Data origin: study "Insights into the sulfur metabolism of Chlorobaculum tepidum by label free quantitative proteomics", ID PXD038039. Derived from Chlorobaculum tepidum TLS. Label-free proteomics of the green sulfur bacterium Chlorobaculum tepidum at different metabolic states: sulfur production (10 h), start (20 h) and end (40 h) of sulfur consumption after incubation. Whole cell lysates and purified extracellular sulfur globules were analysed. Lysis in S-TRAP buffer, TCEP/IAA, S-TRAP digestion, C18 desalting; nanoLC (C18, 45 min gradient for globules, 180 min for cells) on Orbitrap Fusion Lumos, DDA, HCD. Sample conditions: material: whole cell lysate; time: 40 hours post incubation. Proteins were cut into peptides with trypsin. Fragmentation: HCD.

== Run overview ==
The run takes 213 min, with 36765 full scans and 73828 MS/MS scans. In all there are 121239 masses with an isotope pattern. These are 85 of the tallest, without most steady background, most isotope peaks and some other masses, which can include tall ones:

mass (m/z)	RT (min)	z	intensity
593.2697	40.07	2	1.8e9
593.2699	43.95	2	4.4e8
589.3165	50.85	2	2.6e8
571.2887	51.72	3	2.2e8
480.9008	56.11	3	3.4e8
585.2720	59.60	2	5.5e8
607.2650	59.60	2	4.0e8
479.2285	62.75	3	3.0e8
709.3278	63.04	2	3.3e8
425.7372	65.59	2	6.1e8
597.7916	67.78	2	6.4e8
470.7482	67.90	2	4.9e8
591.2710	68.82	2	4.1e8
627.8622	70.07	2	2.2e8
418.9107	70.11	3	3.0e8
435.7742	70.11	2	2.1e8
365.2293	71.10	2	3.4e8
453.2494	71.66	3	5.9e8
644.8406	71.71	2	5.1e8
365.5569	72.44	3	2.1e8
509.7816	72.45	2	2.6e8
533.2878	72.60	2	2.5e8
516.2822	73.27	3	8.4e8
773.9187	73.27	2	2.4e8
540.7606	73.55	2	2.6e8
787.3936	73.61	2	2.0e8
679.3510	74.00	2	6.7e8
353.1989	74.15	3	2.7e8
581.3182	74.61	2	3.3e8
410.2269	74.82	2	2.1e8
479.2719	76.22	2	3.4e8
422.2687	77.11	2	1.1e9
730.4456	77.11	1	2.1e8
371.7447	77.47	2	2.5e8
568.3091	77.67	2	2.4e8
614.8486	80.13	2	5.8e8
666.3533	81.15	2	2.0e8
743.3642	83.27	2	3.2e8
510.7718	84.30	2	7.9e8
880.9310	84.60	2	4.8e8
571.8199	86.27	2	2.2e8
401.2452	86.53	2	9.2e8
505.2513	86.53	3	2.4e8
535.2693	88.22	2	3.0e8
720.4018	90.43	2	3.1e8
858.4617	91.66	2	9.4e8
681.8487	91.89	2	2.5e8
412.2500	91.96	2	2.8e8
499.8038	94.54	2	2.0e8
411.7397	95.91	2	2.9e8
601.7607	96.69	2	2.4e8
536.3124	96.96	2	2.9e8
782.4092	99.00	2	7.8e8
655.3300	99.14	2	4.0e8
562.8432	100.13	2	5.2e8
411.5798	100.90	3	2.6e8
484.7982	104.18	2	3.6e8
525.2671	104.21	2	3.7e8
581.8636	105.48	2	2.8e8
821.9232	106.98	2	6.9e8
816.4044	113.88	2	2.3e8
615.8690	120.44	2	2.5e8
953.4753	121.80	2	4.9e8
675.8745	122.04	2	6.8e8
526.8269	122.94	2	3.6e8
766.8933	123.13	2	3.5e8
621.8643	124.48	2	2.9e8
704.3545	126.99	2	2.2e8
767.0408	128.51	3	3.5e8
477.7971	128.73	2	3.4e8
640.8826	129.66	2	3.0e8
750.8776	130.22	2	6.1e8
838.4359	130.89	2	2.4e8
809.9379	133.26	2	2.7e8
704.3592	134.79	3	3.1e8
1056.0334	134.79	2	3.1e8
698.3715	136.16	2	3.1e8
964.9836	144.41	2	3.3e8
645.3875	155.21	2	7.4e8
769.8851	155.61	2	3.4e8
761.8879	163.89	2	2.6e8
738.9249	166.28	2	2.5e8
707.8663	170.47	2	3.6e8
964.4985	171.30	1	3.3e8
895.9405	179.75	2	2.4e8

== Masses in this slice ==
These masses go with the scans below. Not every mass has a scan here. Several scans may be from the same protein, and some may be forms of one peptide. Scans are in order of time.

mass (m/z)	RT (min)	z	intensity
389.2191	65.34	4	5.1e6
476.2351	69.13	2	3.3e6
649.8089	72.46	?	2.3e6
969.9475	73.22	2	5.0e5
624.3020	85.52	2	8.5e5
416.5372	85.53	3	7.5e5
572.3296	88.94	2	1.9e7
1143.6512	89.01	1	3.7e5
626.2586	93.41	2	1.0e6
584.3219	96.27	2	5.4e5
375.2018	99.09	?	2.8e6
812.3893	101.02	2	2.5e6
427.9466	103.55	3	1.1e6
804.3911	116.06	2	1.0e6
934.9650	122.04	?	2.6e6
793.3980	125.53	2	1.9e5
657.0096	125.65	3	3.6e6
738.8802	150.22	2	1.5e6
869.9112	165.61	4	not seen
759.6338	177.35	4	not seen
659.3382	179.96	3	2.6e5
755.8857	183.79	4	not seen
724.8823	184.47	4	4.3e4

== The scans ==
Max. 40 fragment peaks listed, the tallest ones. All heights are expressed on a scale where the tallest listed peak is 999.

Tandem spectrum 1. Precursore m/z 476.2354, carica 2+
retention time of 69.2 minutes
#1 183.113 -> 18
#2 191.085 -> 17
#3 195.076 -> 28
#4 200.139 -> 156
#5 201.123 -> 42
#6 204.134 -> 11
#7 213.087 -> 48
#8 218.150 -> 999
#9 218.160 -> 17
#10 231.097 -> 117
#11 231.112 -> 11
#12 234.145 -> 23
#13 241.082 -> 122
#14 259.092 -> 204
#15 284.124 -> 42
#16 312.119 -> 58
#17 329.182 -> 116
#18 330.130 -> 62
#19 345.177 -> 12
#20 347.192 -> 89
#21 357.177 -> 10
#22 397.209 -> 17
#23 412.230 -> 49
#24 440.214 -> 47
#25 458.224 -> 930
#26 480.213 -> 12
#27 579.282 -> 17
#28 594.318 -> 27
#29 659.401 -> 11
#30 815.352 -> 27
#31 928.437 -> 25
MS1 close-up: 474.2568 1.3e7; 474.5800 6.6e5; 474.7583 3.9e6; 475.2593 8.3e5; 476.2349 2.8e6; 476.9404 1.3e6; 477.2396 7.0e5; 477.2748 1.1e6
Putative peptide: M(ox)AAWLESK
Estimated probability: 60%
Ions assigned: 234.145 is y2 | 345.177 is y3-H2O | 191.085 is a2

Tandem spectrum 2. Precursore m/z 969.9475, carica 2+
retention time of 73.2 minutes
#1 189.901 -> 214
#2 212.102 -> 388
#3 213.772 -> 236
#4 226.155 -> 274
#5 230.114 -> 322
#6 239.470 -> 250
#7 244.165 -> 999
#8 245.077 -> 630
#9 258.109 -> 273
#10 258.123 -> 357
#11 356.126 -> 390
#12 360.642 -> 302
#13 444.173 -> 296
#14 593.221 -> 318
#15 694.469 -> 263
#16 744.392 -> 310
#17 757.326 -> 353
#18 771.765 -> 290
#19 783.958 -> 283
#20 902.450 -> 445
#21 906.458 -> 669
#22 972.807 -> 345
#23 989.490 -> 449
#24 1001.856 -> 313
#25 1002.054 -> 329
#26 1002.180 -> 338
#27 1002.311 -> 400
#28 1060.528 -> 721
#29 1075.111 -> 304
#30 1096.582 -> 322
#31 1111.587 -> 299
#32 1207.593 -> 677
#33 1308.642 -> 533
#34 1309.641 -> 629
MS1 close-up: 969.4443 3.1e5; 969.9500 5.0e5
Putative peptide: WADEQTFASSADQEKPK isolated at M+1
Estimated probability: 99%
Ions assigned: 244.165 is y2 | 744.392 is y6 | 902.450 is y8 | 989.490 is y9 | 1060.528 is y10 | 1207.593 is y11 | 1308.642 is y12 | 258.123 is b2 | 226.155 is y2-H2O | 444.173 is int. ADEQ | 1309.641 is y12 M+1

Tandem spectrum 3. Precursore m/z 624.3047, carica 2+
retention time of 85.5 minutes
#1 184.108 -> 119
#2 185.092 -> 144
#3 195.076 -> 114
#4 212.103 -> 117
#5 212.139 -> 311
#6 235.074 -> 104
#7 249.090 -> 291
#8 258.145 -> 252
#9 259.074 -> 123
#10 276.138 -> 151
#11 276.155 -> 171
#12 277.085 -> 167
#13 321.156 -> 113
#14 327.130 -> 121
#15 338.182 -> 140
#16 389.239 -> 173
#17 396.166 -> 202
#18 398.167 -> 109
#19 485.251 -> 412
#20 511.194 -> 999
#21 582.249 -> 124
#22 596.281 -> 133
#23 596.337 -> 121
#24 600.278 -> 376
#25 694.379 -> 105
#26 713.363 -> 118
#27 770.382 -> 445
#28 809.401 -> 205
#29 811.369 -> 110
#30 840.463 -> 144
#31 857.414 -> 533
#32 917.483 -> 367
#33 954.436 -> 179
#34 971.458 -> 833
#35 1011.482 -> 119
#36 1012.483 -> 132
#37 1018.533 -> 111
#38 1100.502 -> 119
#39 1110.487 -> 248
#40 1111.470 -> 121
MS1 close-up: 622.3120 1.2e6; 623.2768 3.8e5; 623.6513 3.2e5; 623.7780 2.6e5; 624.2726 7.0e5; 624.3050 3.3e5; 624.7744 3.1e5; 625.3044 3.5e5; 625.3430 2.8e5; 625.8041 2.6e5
Putative peptide: M(ox)KYDFSALEK
Estimated probability: 90%
Ions assigned: 276.155 is y2 | 389.239 is y3 | 694.379 is y6 | 809.401 is y7 | 276.138 is b2 | 258.145 is y2-H2O | 212.139 is b2-CH4SO | 954.436 is b8-H2O
Probably mixed in: M(ox)ENSGLDFYR (2+, m/z 624.27): 277.085 is b2 | 338.182 is y2 | 485.251 is y3 | 600.278 is y4 | 713.363 is y5 | 770.382 is y6 | 857.414 is y7 | 971.458 is y8 | 1100.502 is y9

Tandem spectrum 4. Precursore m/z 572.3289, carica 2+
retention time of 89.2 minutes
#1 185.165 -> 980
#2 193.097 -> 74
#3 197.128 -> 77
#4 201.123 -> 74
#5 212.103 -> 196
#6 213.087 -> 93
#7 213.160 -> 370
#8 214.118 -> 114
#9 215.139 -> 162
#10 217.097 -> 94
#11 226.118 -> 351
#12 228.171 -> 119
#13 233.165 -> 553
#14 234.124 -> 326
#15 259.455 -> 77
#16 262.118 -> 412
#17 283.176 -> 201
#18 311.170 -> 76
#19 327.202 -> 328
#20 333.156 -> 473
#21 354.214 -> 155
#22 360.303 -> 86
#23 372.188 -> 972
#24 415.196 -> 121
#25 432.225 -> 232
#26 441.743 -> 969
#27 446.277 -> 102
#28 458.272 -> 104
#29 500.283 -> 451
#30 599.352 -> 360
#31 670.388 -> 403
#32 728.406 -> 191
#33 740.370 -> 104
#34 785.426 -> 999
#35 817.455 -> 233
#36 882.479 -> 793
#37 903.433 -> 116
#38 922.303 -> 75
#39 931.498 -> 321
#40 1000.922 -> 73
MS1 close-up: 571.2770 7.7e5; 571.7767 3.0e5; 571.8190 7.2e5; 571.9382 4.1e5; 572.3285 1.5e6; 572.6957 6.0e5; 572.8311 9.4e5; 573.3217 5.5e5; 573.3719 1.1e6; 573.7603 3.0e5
Putative peptide: LVNFAVKPQQ
Estimated probability: 99%
Ions assigned: 372.188 is y3 | 500.283 is y4 | 599.352 is y5 | 670.388 is y6 | 817.455 is y7 | 931.498 is y8 | 213.160 is b2 | 327.202 is b3 | 185.165 is a2 | 333.156 is int. NFA | 354.214 is int. KPQ | 432.225 is int. VNFA | 446.277 is int. FAVK
Probably mixed in: FIPGGVNSPVR (2+, m/z 571.82): 458.272 is y4 | 728.406 is y7 | 785.426 is y8 | 882.479 is y9

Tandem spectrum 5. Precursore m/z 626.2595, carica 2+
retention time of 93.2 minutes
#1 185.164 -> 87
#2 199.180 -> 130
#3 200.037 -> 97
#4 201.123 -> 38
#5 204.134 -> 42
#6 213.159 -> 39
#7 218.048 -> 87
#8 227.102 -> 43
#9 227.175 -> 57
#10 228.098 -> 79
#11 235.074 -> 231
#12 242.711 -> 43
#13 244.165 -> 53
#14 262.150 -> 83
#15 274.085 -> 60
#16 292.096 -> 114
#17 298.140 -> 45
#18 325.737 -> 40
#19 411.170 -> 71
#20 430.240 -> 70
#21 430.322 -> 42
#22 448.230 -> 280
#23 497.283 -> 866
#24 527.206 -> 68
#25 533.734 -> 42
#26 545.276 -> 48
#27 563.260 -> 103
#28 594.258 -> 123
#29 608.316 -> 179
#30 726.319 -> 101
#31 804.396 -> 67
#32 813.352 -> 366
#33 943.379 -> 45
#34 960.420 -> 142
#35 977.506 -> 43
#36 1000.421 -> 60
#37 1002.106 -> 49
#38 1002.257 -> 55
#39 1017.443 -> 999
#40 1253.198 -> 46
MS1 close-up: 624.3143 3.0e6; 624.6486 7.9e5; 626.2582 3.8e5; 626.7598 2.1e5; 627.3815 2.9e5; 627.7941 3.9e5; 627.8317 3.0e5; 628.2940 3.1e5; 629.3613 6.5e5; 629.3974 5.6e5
Putative peptide: SM(ox)GFSYDWSR
Estimated probability: 99%
Ions assigned: 262.150 is y2 | 448.230 is y3 | 563.260 is y4 | 726.319 is y5 | 813.352 is y6 | 960.420 is y7 | 1017.443 is y8 | 235.074 is b2 | 292.096 is b3 | 1000.421 is y8-NH3 | 228.098 is b3-CH4SO | 274.085 is b3-H2O | 594.258 is precursor-CH4SO++

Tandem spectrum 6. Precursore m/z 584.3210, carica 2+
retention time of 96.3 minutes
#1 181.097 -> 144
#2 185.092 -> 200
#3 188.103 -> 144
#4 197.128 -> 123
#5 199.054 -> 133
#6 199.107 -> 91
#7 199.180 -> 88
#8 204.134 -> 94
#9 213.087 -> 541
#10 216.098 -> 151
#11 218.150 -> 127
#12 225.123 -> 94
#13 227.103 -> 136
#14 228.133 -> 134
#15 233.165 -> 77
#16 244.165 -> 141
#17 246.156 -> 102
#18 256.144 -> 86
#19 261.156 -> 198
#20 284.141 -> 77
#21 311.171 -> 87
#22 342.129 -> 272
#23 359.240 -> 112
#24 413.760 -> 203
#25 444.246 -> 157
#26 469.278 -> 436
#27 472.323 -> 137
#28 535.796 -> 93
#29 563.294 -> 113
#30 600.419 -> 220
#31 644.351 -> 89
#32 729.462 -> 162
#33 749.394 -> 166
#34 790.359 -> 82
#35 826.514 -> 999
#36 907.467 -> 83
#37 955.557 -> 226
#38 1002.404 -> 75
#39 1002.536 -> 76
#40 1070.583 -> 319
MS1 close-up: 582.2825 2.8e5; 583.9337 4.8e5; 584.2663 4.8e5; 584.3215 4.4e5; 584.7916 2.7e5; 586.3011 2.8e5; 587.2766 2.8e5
Putative peptide: unassigned

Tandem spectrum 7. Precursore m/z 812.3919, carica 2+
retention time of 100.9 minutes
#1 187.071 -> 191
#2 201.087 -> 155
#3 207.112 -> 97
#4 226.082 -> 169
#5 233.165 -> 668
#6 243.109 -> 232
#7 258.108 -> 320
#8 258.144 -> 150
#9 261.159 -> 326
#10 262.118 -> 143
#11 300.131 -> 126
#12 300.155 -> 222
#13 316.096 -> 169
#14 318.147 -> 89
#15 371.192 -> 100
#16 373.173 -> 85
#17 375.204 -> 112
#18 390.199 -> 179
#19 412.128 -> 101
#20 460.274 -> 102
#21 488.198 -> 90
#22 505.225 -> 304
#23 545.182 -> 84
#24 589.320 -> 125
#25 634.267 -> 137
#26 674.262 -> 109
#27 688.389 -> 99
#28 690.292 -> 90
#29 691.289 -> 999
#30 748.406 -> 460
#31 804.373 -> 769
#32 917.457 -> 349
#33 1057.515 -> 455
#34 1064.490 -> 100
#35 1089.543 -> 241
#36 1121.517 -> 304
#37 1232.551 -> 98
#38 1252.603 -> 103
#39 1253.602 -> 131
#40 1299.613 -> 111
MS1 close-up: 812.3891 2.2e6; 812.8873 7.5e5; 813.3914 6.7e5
Putative peptide: LFNQGM(ox)ILGEDNEK
Estimated probability: 90%
Ions assigned: 390.199 is y3 | 505.225 is y4 | 634.267 is y5 | 691.289 is y6 | 804.373 is y7 | 917.457 is y8 | 1064.490 is y9 | 1121.517 is y10 | 261.159 is b2 | 375.204 is b3 | 258.144 is y2-H2O | 373.173 is y3-NH3 | 488.198 is y4-NH3 | 674.262 is y6-NH3 | 1057.515 is y10-CH4SO | 1232.551 is y11-NH3 | 1299.613 is y12-CH4SO | 690.292 is b6-NH3 | 233.165 is a2 | 187.071 is int. GE | 243.109 is int. NQ | 262.118 is int. FN | 300.131 is int. NQG | 318.147 is int. GM(ox)I
Probably mixed in: LGEAYGNETVEEALK (2+, m/z 811.90): 300.155 is b3 | 371.192 is b4 | 460.274 is y4 | 589.320 is y5 | 688.389 is y6 | 1089.543 is y10 | 1252.603 is y11

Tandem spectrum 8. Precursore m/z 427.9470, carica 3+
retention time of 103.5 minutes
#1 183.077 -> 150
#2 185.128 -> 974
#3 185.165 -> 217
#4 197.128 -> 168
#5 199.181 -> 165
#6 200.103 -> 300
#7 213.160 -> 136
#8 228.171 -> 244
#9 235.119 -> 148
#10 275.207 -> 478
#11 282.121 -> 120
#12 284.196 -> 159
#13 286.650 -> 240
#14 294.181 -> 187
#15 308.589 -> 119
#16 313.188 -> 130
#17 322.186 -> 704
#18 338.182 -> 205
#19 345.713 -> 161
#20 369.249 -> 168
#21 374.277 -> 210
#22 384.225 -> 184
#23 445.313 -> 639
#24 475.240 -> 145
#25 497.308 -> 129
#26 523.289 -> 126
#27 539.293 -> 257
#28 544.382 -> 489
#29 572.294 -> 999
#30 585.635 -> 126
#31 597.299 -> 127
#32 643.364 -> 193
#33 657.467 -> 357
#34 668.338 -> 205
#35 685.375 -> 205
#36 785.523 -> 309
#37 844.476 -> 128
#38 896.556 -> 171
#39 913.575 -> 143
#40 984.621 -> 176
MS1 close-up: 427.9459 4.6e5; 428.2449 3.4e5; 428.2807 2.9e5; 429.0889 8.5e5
Putative peptide: LAIAQQLVAVKK
Estimated probability: 99%
Ions assigned: 275.207 is y2 | 374.277 is y3 | 445.313 is y4 | 544.382 is y5 | 657.467 is y6 | 785.523 is y7 | 913.575 is y8 | 984.621 is y9 | 185.128 is b2 | 369.249 is b4 | 497.308 is b5 | 896.556 is y8-NH3 | 185.165 is int. LV-CO | 200.103 is int. AQ | 213.160 is int. LV | 228.171 is int. VK | 284.196 is int. LVA | 313.188 is int. IAQ | 384.225 is int. AIAQ

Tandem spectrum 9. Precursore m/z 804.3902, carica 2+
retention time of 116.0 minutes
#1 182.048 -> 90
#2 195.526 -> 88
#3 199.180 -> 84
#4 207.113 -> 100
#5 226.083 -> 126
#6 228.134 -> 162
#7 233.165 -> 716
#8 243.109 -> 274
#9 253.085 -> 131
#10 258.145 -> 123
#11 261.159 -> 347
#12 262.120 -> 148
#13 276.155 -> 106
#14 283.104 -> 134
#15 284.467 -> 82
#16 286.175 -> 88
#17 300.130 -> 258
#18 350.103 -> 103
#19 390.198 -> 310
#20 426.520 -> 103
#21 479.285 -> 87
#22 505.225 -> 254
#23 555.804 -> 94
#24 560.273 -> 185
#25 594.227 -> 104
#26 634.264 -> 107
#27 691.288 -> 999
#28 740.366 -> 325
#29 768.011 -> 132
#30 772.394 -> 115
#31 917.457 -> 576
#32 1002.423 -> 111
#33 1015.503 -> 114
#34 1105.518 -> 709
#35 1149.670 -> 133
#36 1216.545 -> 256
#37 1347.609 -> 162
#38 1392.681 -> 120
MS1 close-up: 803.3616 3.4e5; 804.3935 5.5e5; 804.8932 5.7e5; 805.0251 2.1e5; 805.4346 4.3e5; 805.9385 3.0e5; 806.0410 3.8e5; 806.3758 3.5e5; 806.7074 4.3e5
Compared with scan 7, the neutral mass is about 16.00 Da lighter. Shared peaks include scan 7's b2, y3, y4, y5, y6 and y8. Shifted by that mass: scan 7's y10 to 1105.518.
Putative peptide: LFNQGMILGEDNEK
Estimated probability: 99%
Ions assigned: 276.155 is y2 | 390.198 is y3 | 505.225 is y4 | 634.264 is y5 | 691.288 is y6 | 917.457 is y8 | 1105.518 is y10 | 1347.609 is y12 | 261.159 is b2 | 258.145 is y2-H2O | 1216.545 is y11-NH3 | 233.165 is a2 | 243.109 is int. NQ | 262.120 is int. FN | 300.130 is int. NQG

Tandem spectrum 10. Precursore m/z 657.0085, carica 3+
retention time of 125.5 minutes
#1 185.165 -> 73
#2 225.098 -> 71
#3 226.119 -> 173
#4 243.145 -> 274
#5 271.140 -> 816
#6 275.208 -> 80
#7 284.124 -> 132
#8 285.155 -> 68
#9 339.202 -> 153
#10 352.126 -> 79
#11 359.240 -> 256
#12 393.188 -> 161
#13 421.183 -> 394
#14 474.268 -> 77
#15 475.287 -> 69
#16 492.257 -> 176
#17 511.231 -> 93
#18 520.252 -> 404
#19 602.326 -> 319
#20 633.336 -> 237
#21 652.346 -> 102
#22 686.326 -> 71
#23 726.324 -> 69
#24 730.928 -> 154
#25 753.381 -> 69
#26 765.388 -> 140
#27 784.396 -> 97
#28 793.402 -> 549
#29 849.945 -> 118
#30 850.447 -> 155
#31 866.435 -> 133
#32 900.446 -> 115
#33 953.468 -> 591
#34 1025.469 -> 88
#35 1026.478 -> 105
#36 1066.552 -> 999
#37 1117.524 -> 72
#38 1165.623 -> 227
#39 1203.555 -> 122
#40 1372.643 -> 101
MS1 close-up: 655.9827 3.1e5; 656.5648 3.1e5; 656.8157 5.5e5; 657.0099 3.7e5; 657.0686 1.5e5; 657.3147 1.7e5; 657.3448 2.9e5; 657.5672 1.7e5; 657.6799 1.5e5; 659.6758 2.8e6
Putative peptide: GNVIPADHVLSTYGADALR
Estimated probability: 99%
Ions assigned: 359.240 is y3 | 474.268 is y4 | 602.326 is y6 | 765.388 is y7 | 866.435 is y8 | 953.468 is y9 | 1066.552 is y10 | 1165.623 is y11 | 793.402 is y15++ | 849.945 is y16++ | 271.140 is b3 | 784.396 is y15-H2O++ | 243.145 is a3 | 284.124 is int. PAD | 421.183 is int. PADH | 520.252 is int. PADHV | 633.336 is int. PADHVL | 850.447 is y16++ M+1

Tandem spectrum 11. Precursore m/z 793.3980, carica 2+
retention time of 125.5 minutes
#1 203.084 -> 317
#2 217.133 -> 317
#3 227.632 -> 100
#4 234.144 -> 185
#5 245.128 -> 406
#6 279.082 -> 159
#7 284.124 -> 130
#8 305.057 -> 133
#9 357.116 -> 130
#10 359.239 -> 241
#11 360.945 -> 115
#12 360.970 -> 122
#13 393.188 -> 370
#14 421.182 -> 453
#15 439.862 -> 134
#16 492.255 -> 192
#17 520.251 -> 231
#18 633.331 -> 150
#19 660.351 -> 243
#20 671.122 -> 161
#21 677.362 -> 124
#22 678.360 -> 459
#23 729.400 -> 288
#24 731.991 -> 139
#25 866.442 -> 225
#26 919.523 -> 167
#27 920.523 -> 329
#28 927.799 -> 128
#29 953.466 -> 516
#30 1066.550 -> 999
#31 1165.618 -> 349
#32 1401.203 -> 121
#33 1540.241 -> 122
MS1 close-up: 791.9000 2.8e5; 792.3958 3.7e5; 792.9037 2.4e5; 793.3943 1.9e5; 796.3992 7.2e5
Compared with scan 10, this peptide measures about 383.22 Da lighter. Recurring here: that scan's y3, y8, y9, y10 and y11.
Putative peptide: PADHVLSTYGADALR
Estimated probability: 90%
Ions assigned: 359.239 is y3 | 866.442 is y8 | 953.466 is y9 | 1066.550 is y10 | 1165.618 is y11 | 284.124 is b3 | 421.182 is b4 | 520.251 is b5 | 633.331 is b6 | 393.188 is a4 | 492.255 is a5

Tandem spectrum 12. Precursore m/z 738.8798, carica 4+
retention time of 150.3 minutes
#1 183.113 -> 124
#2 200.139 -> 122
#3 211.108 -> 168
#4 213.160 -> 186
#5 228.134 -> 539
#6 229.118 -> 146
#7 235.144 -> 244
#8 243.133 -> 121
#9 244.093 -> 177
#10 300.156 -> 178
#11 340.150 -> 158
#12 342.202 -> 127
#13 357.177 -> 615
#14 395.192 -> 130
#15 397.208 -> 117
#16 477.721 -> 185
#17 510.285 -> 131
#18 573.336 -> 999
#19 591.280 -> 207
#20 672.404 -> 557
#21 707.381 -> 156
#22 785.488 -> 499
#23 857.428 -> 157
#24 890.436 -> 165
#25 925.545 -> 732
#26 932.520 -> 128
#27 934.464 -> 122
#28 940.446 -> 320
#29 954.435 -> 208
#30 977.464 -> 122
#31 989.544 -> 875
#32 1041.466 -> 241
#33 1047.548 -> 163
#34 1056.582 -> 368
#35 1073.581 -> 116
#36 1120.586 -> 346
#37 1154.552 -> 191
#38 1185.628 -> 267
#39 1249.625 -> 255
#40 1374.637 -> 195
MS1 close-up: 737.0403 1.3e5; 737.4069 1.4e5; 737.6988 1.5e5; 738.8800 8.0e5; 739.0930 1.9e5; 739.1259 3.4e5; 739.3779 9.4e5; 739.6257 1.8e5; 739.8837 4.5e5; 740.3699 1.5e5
Putative peptide: VYTTRPDTLFGATYLVISPEHPM(ox)AEK
Estimated probability: 60%
Ions assigned: 591.280 is y5 | 954.435 is y8 | 477.721 is y8++ | 1041.466 is y9 | 1154.552 is y10 | 934.464 is b8 | 1047.548 is b9 | 890.436 is y8-CH4SO | 977.464 is y9-CH4SO | 235.144 is a2
Probably mixed in: LNEMGM(ox)LVGEIVR (2+, m/z 738.88): 228.134 is b2 | 357.177 is b3 | 573.336 is y5 | 672.404 is y6 | 785.488 is y7 | 932.520 is y8 | 989.544 is y9 | 1120.586 is y10 | 1249.625 is y11

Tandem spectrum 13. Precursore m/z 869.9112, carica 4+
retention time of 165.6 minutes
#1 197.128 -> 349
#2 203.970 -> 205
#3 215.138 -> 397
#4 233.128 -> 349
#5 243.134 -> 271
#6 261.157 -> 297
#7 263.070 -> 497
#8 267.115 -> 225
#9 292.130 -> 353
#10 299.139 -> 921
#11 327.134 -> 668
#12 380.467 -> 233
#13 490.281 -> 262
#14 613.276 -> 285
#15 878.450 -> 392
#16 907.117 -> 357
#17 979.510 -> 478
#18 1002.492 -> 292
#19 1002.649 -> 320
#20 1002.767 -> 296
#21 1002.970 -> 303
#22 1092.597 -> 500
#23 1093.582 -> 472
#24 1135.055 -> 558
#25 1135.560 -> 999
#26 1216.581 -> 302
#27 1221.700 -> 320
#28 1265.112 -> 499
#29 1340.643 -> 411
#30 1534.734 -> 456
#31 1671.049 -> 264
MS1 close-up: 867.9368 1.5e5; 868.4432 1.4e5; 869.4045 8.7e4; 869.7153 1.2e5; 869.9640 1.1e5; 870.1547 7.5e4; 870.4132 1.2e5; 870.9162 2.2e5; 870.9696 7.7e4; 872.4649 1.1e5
Putative peptide: YYVLDM(ox)FPYPSGSGLHVGHLEGYTATDIMAR
Estimated probability: 90%
Ions assigned: 490.281 is y4 | 1340.643 is y12 | 1534.734 is y14 | 1135.055 is y22++ | 1216.581 is y23++ | 1265.112 is y24++ | 327.134 is b2 | 299.139 is a2 | 1135.560 is y22++ M+1

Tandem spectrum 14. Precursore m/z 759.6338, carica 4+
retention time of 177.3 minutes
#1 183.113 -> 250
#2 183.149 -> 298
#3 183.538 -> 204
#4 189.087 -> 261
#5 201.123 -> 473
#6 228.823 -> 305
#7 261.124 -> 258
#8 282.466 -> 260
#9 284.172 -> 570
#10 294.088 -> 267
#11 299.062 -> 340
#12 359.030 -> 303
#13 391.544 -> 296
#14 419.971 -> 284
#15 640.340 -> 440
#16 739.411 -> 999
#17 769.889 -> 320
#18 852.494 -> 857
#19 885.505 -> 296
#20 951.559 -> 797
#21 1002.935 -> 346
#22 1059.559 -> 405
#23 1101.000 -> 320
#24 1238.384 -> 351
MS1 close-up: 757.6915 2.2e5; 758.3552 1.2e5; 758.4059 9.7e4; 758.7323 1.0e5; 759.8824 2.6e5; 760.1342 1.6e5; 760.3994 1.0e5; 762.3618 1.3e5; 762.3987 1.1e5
Putative peptide: VTEDTEQLKFNTAISEM(ox)MVLVNELHK
Estimated probability: 40%
Other candidates: VTEDTEQLKFNTAISEMM(ox)VLVNELHK, probability 20%
Ions assigned (top candidate): 284.172 is y2 | 640.340 is y5 | 739.411 is y6 | 852.494 is y7 | 951.559 is y8 | 201.123 is b2 | 183.113 is b2-H2O

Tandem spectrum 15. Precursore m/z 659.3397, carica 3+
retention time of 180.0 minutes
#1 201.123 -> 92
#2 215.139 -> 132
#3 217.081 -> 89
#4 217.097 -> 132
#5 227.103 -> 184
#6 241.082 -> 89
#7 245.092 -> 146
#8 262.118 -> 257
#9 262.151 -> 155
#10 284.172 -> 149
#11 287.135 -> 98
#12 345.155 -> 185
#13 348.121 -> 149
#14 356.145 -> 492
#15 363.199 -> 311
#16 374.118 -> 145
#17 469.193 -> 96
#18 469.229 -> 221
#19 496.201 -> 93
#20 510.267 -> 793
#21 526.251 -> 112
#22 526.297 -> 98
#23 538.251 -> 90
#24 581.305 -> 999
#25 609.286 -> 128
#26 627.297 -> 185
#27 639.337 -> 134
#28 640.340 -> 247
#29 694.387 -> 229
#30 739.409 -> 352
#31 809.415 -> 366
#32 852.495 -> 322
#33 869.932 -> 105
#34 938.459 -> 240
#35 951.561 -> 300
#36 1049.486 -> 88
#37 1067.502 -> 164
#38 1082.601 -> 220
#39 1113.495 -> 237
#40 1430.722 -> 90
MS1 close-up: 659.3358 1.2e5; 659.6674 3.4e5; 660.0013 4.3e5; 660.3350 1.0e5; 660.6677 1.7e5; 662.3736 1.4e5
Putative peptide: FNTAISEMMVLVNELHK
Estimated probability: 99%
Ions assigned: 284.172 is y2 | 526.297 is y4 | 640.340 is y5 | 739.409 is y6 | 852.495 is y7 | 951.561 is y8 | 1082.601 is y9 | 262.118 is b2 | 245.092 is b2-NH3 | 345.155 is b3-H2O | 287.135 is int. NTA | 348.121 is int. SEM

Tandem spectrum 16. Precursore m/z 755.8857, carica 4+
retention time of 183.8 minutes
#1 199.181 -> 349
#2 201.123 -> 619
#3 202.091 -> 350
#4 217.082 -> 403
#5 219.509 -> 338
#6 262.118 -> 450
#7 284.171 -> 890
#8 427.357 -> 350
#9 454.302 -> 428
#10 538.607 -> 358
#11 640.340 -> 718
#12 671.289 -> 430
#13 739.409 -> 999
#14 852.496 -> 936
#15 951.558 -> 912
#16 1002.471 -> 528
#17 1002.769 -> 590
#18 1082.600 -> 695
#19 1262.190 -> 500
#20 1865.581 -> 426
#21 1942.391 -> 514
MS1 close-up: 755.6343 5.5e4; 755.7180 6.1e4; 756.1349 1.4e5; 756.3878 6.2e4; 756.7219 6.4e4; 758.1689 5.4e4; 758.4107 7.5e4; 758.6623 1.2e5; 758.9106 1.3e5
Putative peptide: VTEDTEQLKFNTAISEMMVLVNELHK isolated at M+1
Estimated probability: 90%
Ions assigned: 284.171 is y2 | 640.340 is y5 | 739.409 is y6 | 852.496 is y7 | 951.558 is y8 | 1082.600 is y9 | 201.123 is b2 | 217.082 is int. DT | 262.118 is int. FN

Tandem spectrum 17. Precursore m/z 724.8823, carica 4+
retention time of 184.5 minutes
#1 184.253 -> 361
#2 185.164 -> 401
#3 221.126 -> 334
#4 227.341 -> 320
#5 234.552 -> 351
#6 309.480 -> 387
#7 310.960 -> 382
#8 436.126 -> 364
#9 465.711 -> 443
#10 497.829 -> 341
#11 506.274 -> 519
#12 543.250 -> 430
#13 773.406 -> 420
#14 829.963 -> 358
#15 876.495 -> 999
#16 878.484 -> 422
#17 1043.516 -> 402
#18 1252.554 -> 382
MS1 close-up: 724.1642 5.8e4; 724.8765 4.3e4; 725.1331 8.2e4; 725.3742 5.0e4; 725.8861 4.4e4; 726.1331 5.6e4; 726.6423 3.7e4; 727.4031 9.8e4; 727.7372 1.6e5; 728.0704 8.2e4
Putative peptide: unidentified

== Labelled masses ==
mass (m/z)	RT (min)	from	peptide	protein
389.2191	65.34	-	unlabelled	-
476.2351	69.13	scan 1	M(ox)AAWLESK (uncertain)	leuS, if the peptide is right
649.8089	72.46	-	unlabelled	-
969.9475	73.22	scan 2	WADEQTFASSADQEKPK isolated at M+1	leuS
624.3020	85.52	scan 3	M(ox)KYDFSALEK	leuS
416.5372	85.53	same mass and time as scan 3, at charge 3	M(ox)KYDFSALEK	leuS
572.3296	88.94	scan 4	LVNFAVKPQQ	leuS
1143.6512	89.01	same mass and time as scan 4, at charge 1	LVNFAVKPQQ	leuS
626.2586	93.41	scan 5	SM(ox)GFSYDWSR	leuS
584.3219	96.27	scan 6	unlabelled	-
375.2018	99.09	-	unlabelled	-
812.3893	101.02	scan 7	LFNQGM(ox)ILGEDNEK	leuS
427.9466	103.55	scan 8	LAIAQQLVAVKK	leuS
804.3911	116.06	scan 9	LFNQGMILGEDNEK	leuS
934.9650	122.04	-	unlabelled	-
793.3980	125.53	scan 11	PADHVLSTYGADALR	leuS
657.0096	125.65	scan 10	GNVIPADHVLSTYGADALR	leuS
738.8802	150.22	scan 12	VYTTRPDTLFGATYLVISPEHPM(ox)AEK (uncertain)	leuS, if the peptide is right
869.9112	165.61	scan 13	YYVLDM(ox)FPYPSGSGLHVGHLEGYTATDIMAR	leuS
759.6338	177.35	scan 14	VTEDTEQLKFNTAISEM(ox)MVLVNELHK (only a guess)	leuS, if the peptide is right
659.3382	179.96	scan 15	FNTAISEMMVLVNELHK	leuS
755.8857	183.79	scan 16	VTEDTEQLKFNTAISEMMVLVNELHK isolated at M+1	leuS
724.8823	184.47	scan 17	unlabelled	-

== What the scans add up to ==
- Scans 2, 3, 4, 5, 7, 8, 9, 10, 11, 13, 15 and 16: 11 peptides of Leucine--tRNA ligase (leuS, Q8KBY2). These scans cover residues 1-10, 16-63, 113-122, 267-278, 563-576, 582-600, 664-689 and 798-807 of its 807 residues. Scans 1, 12 and 14 may belong here too.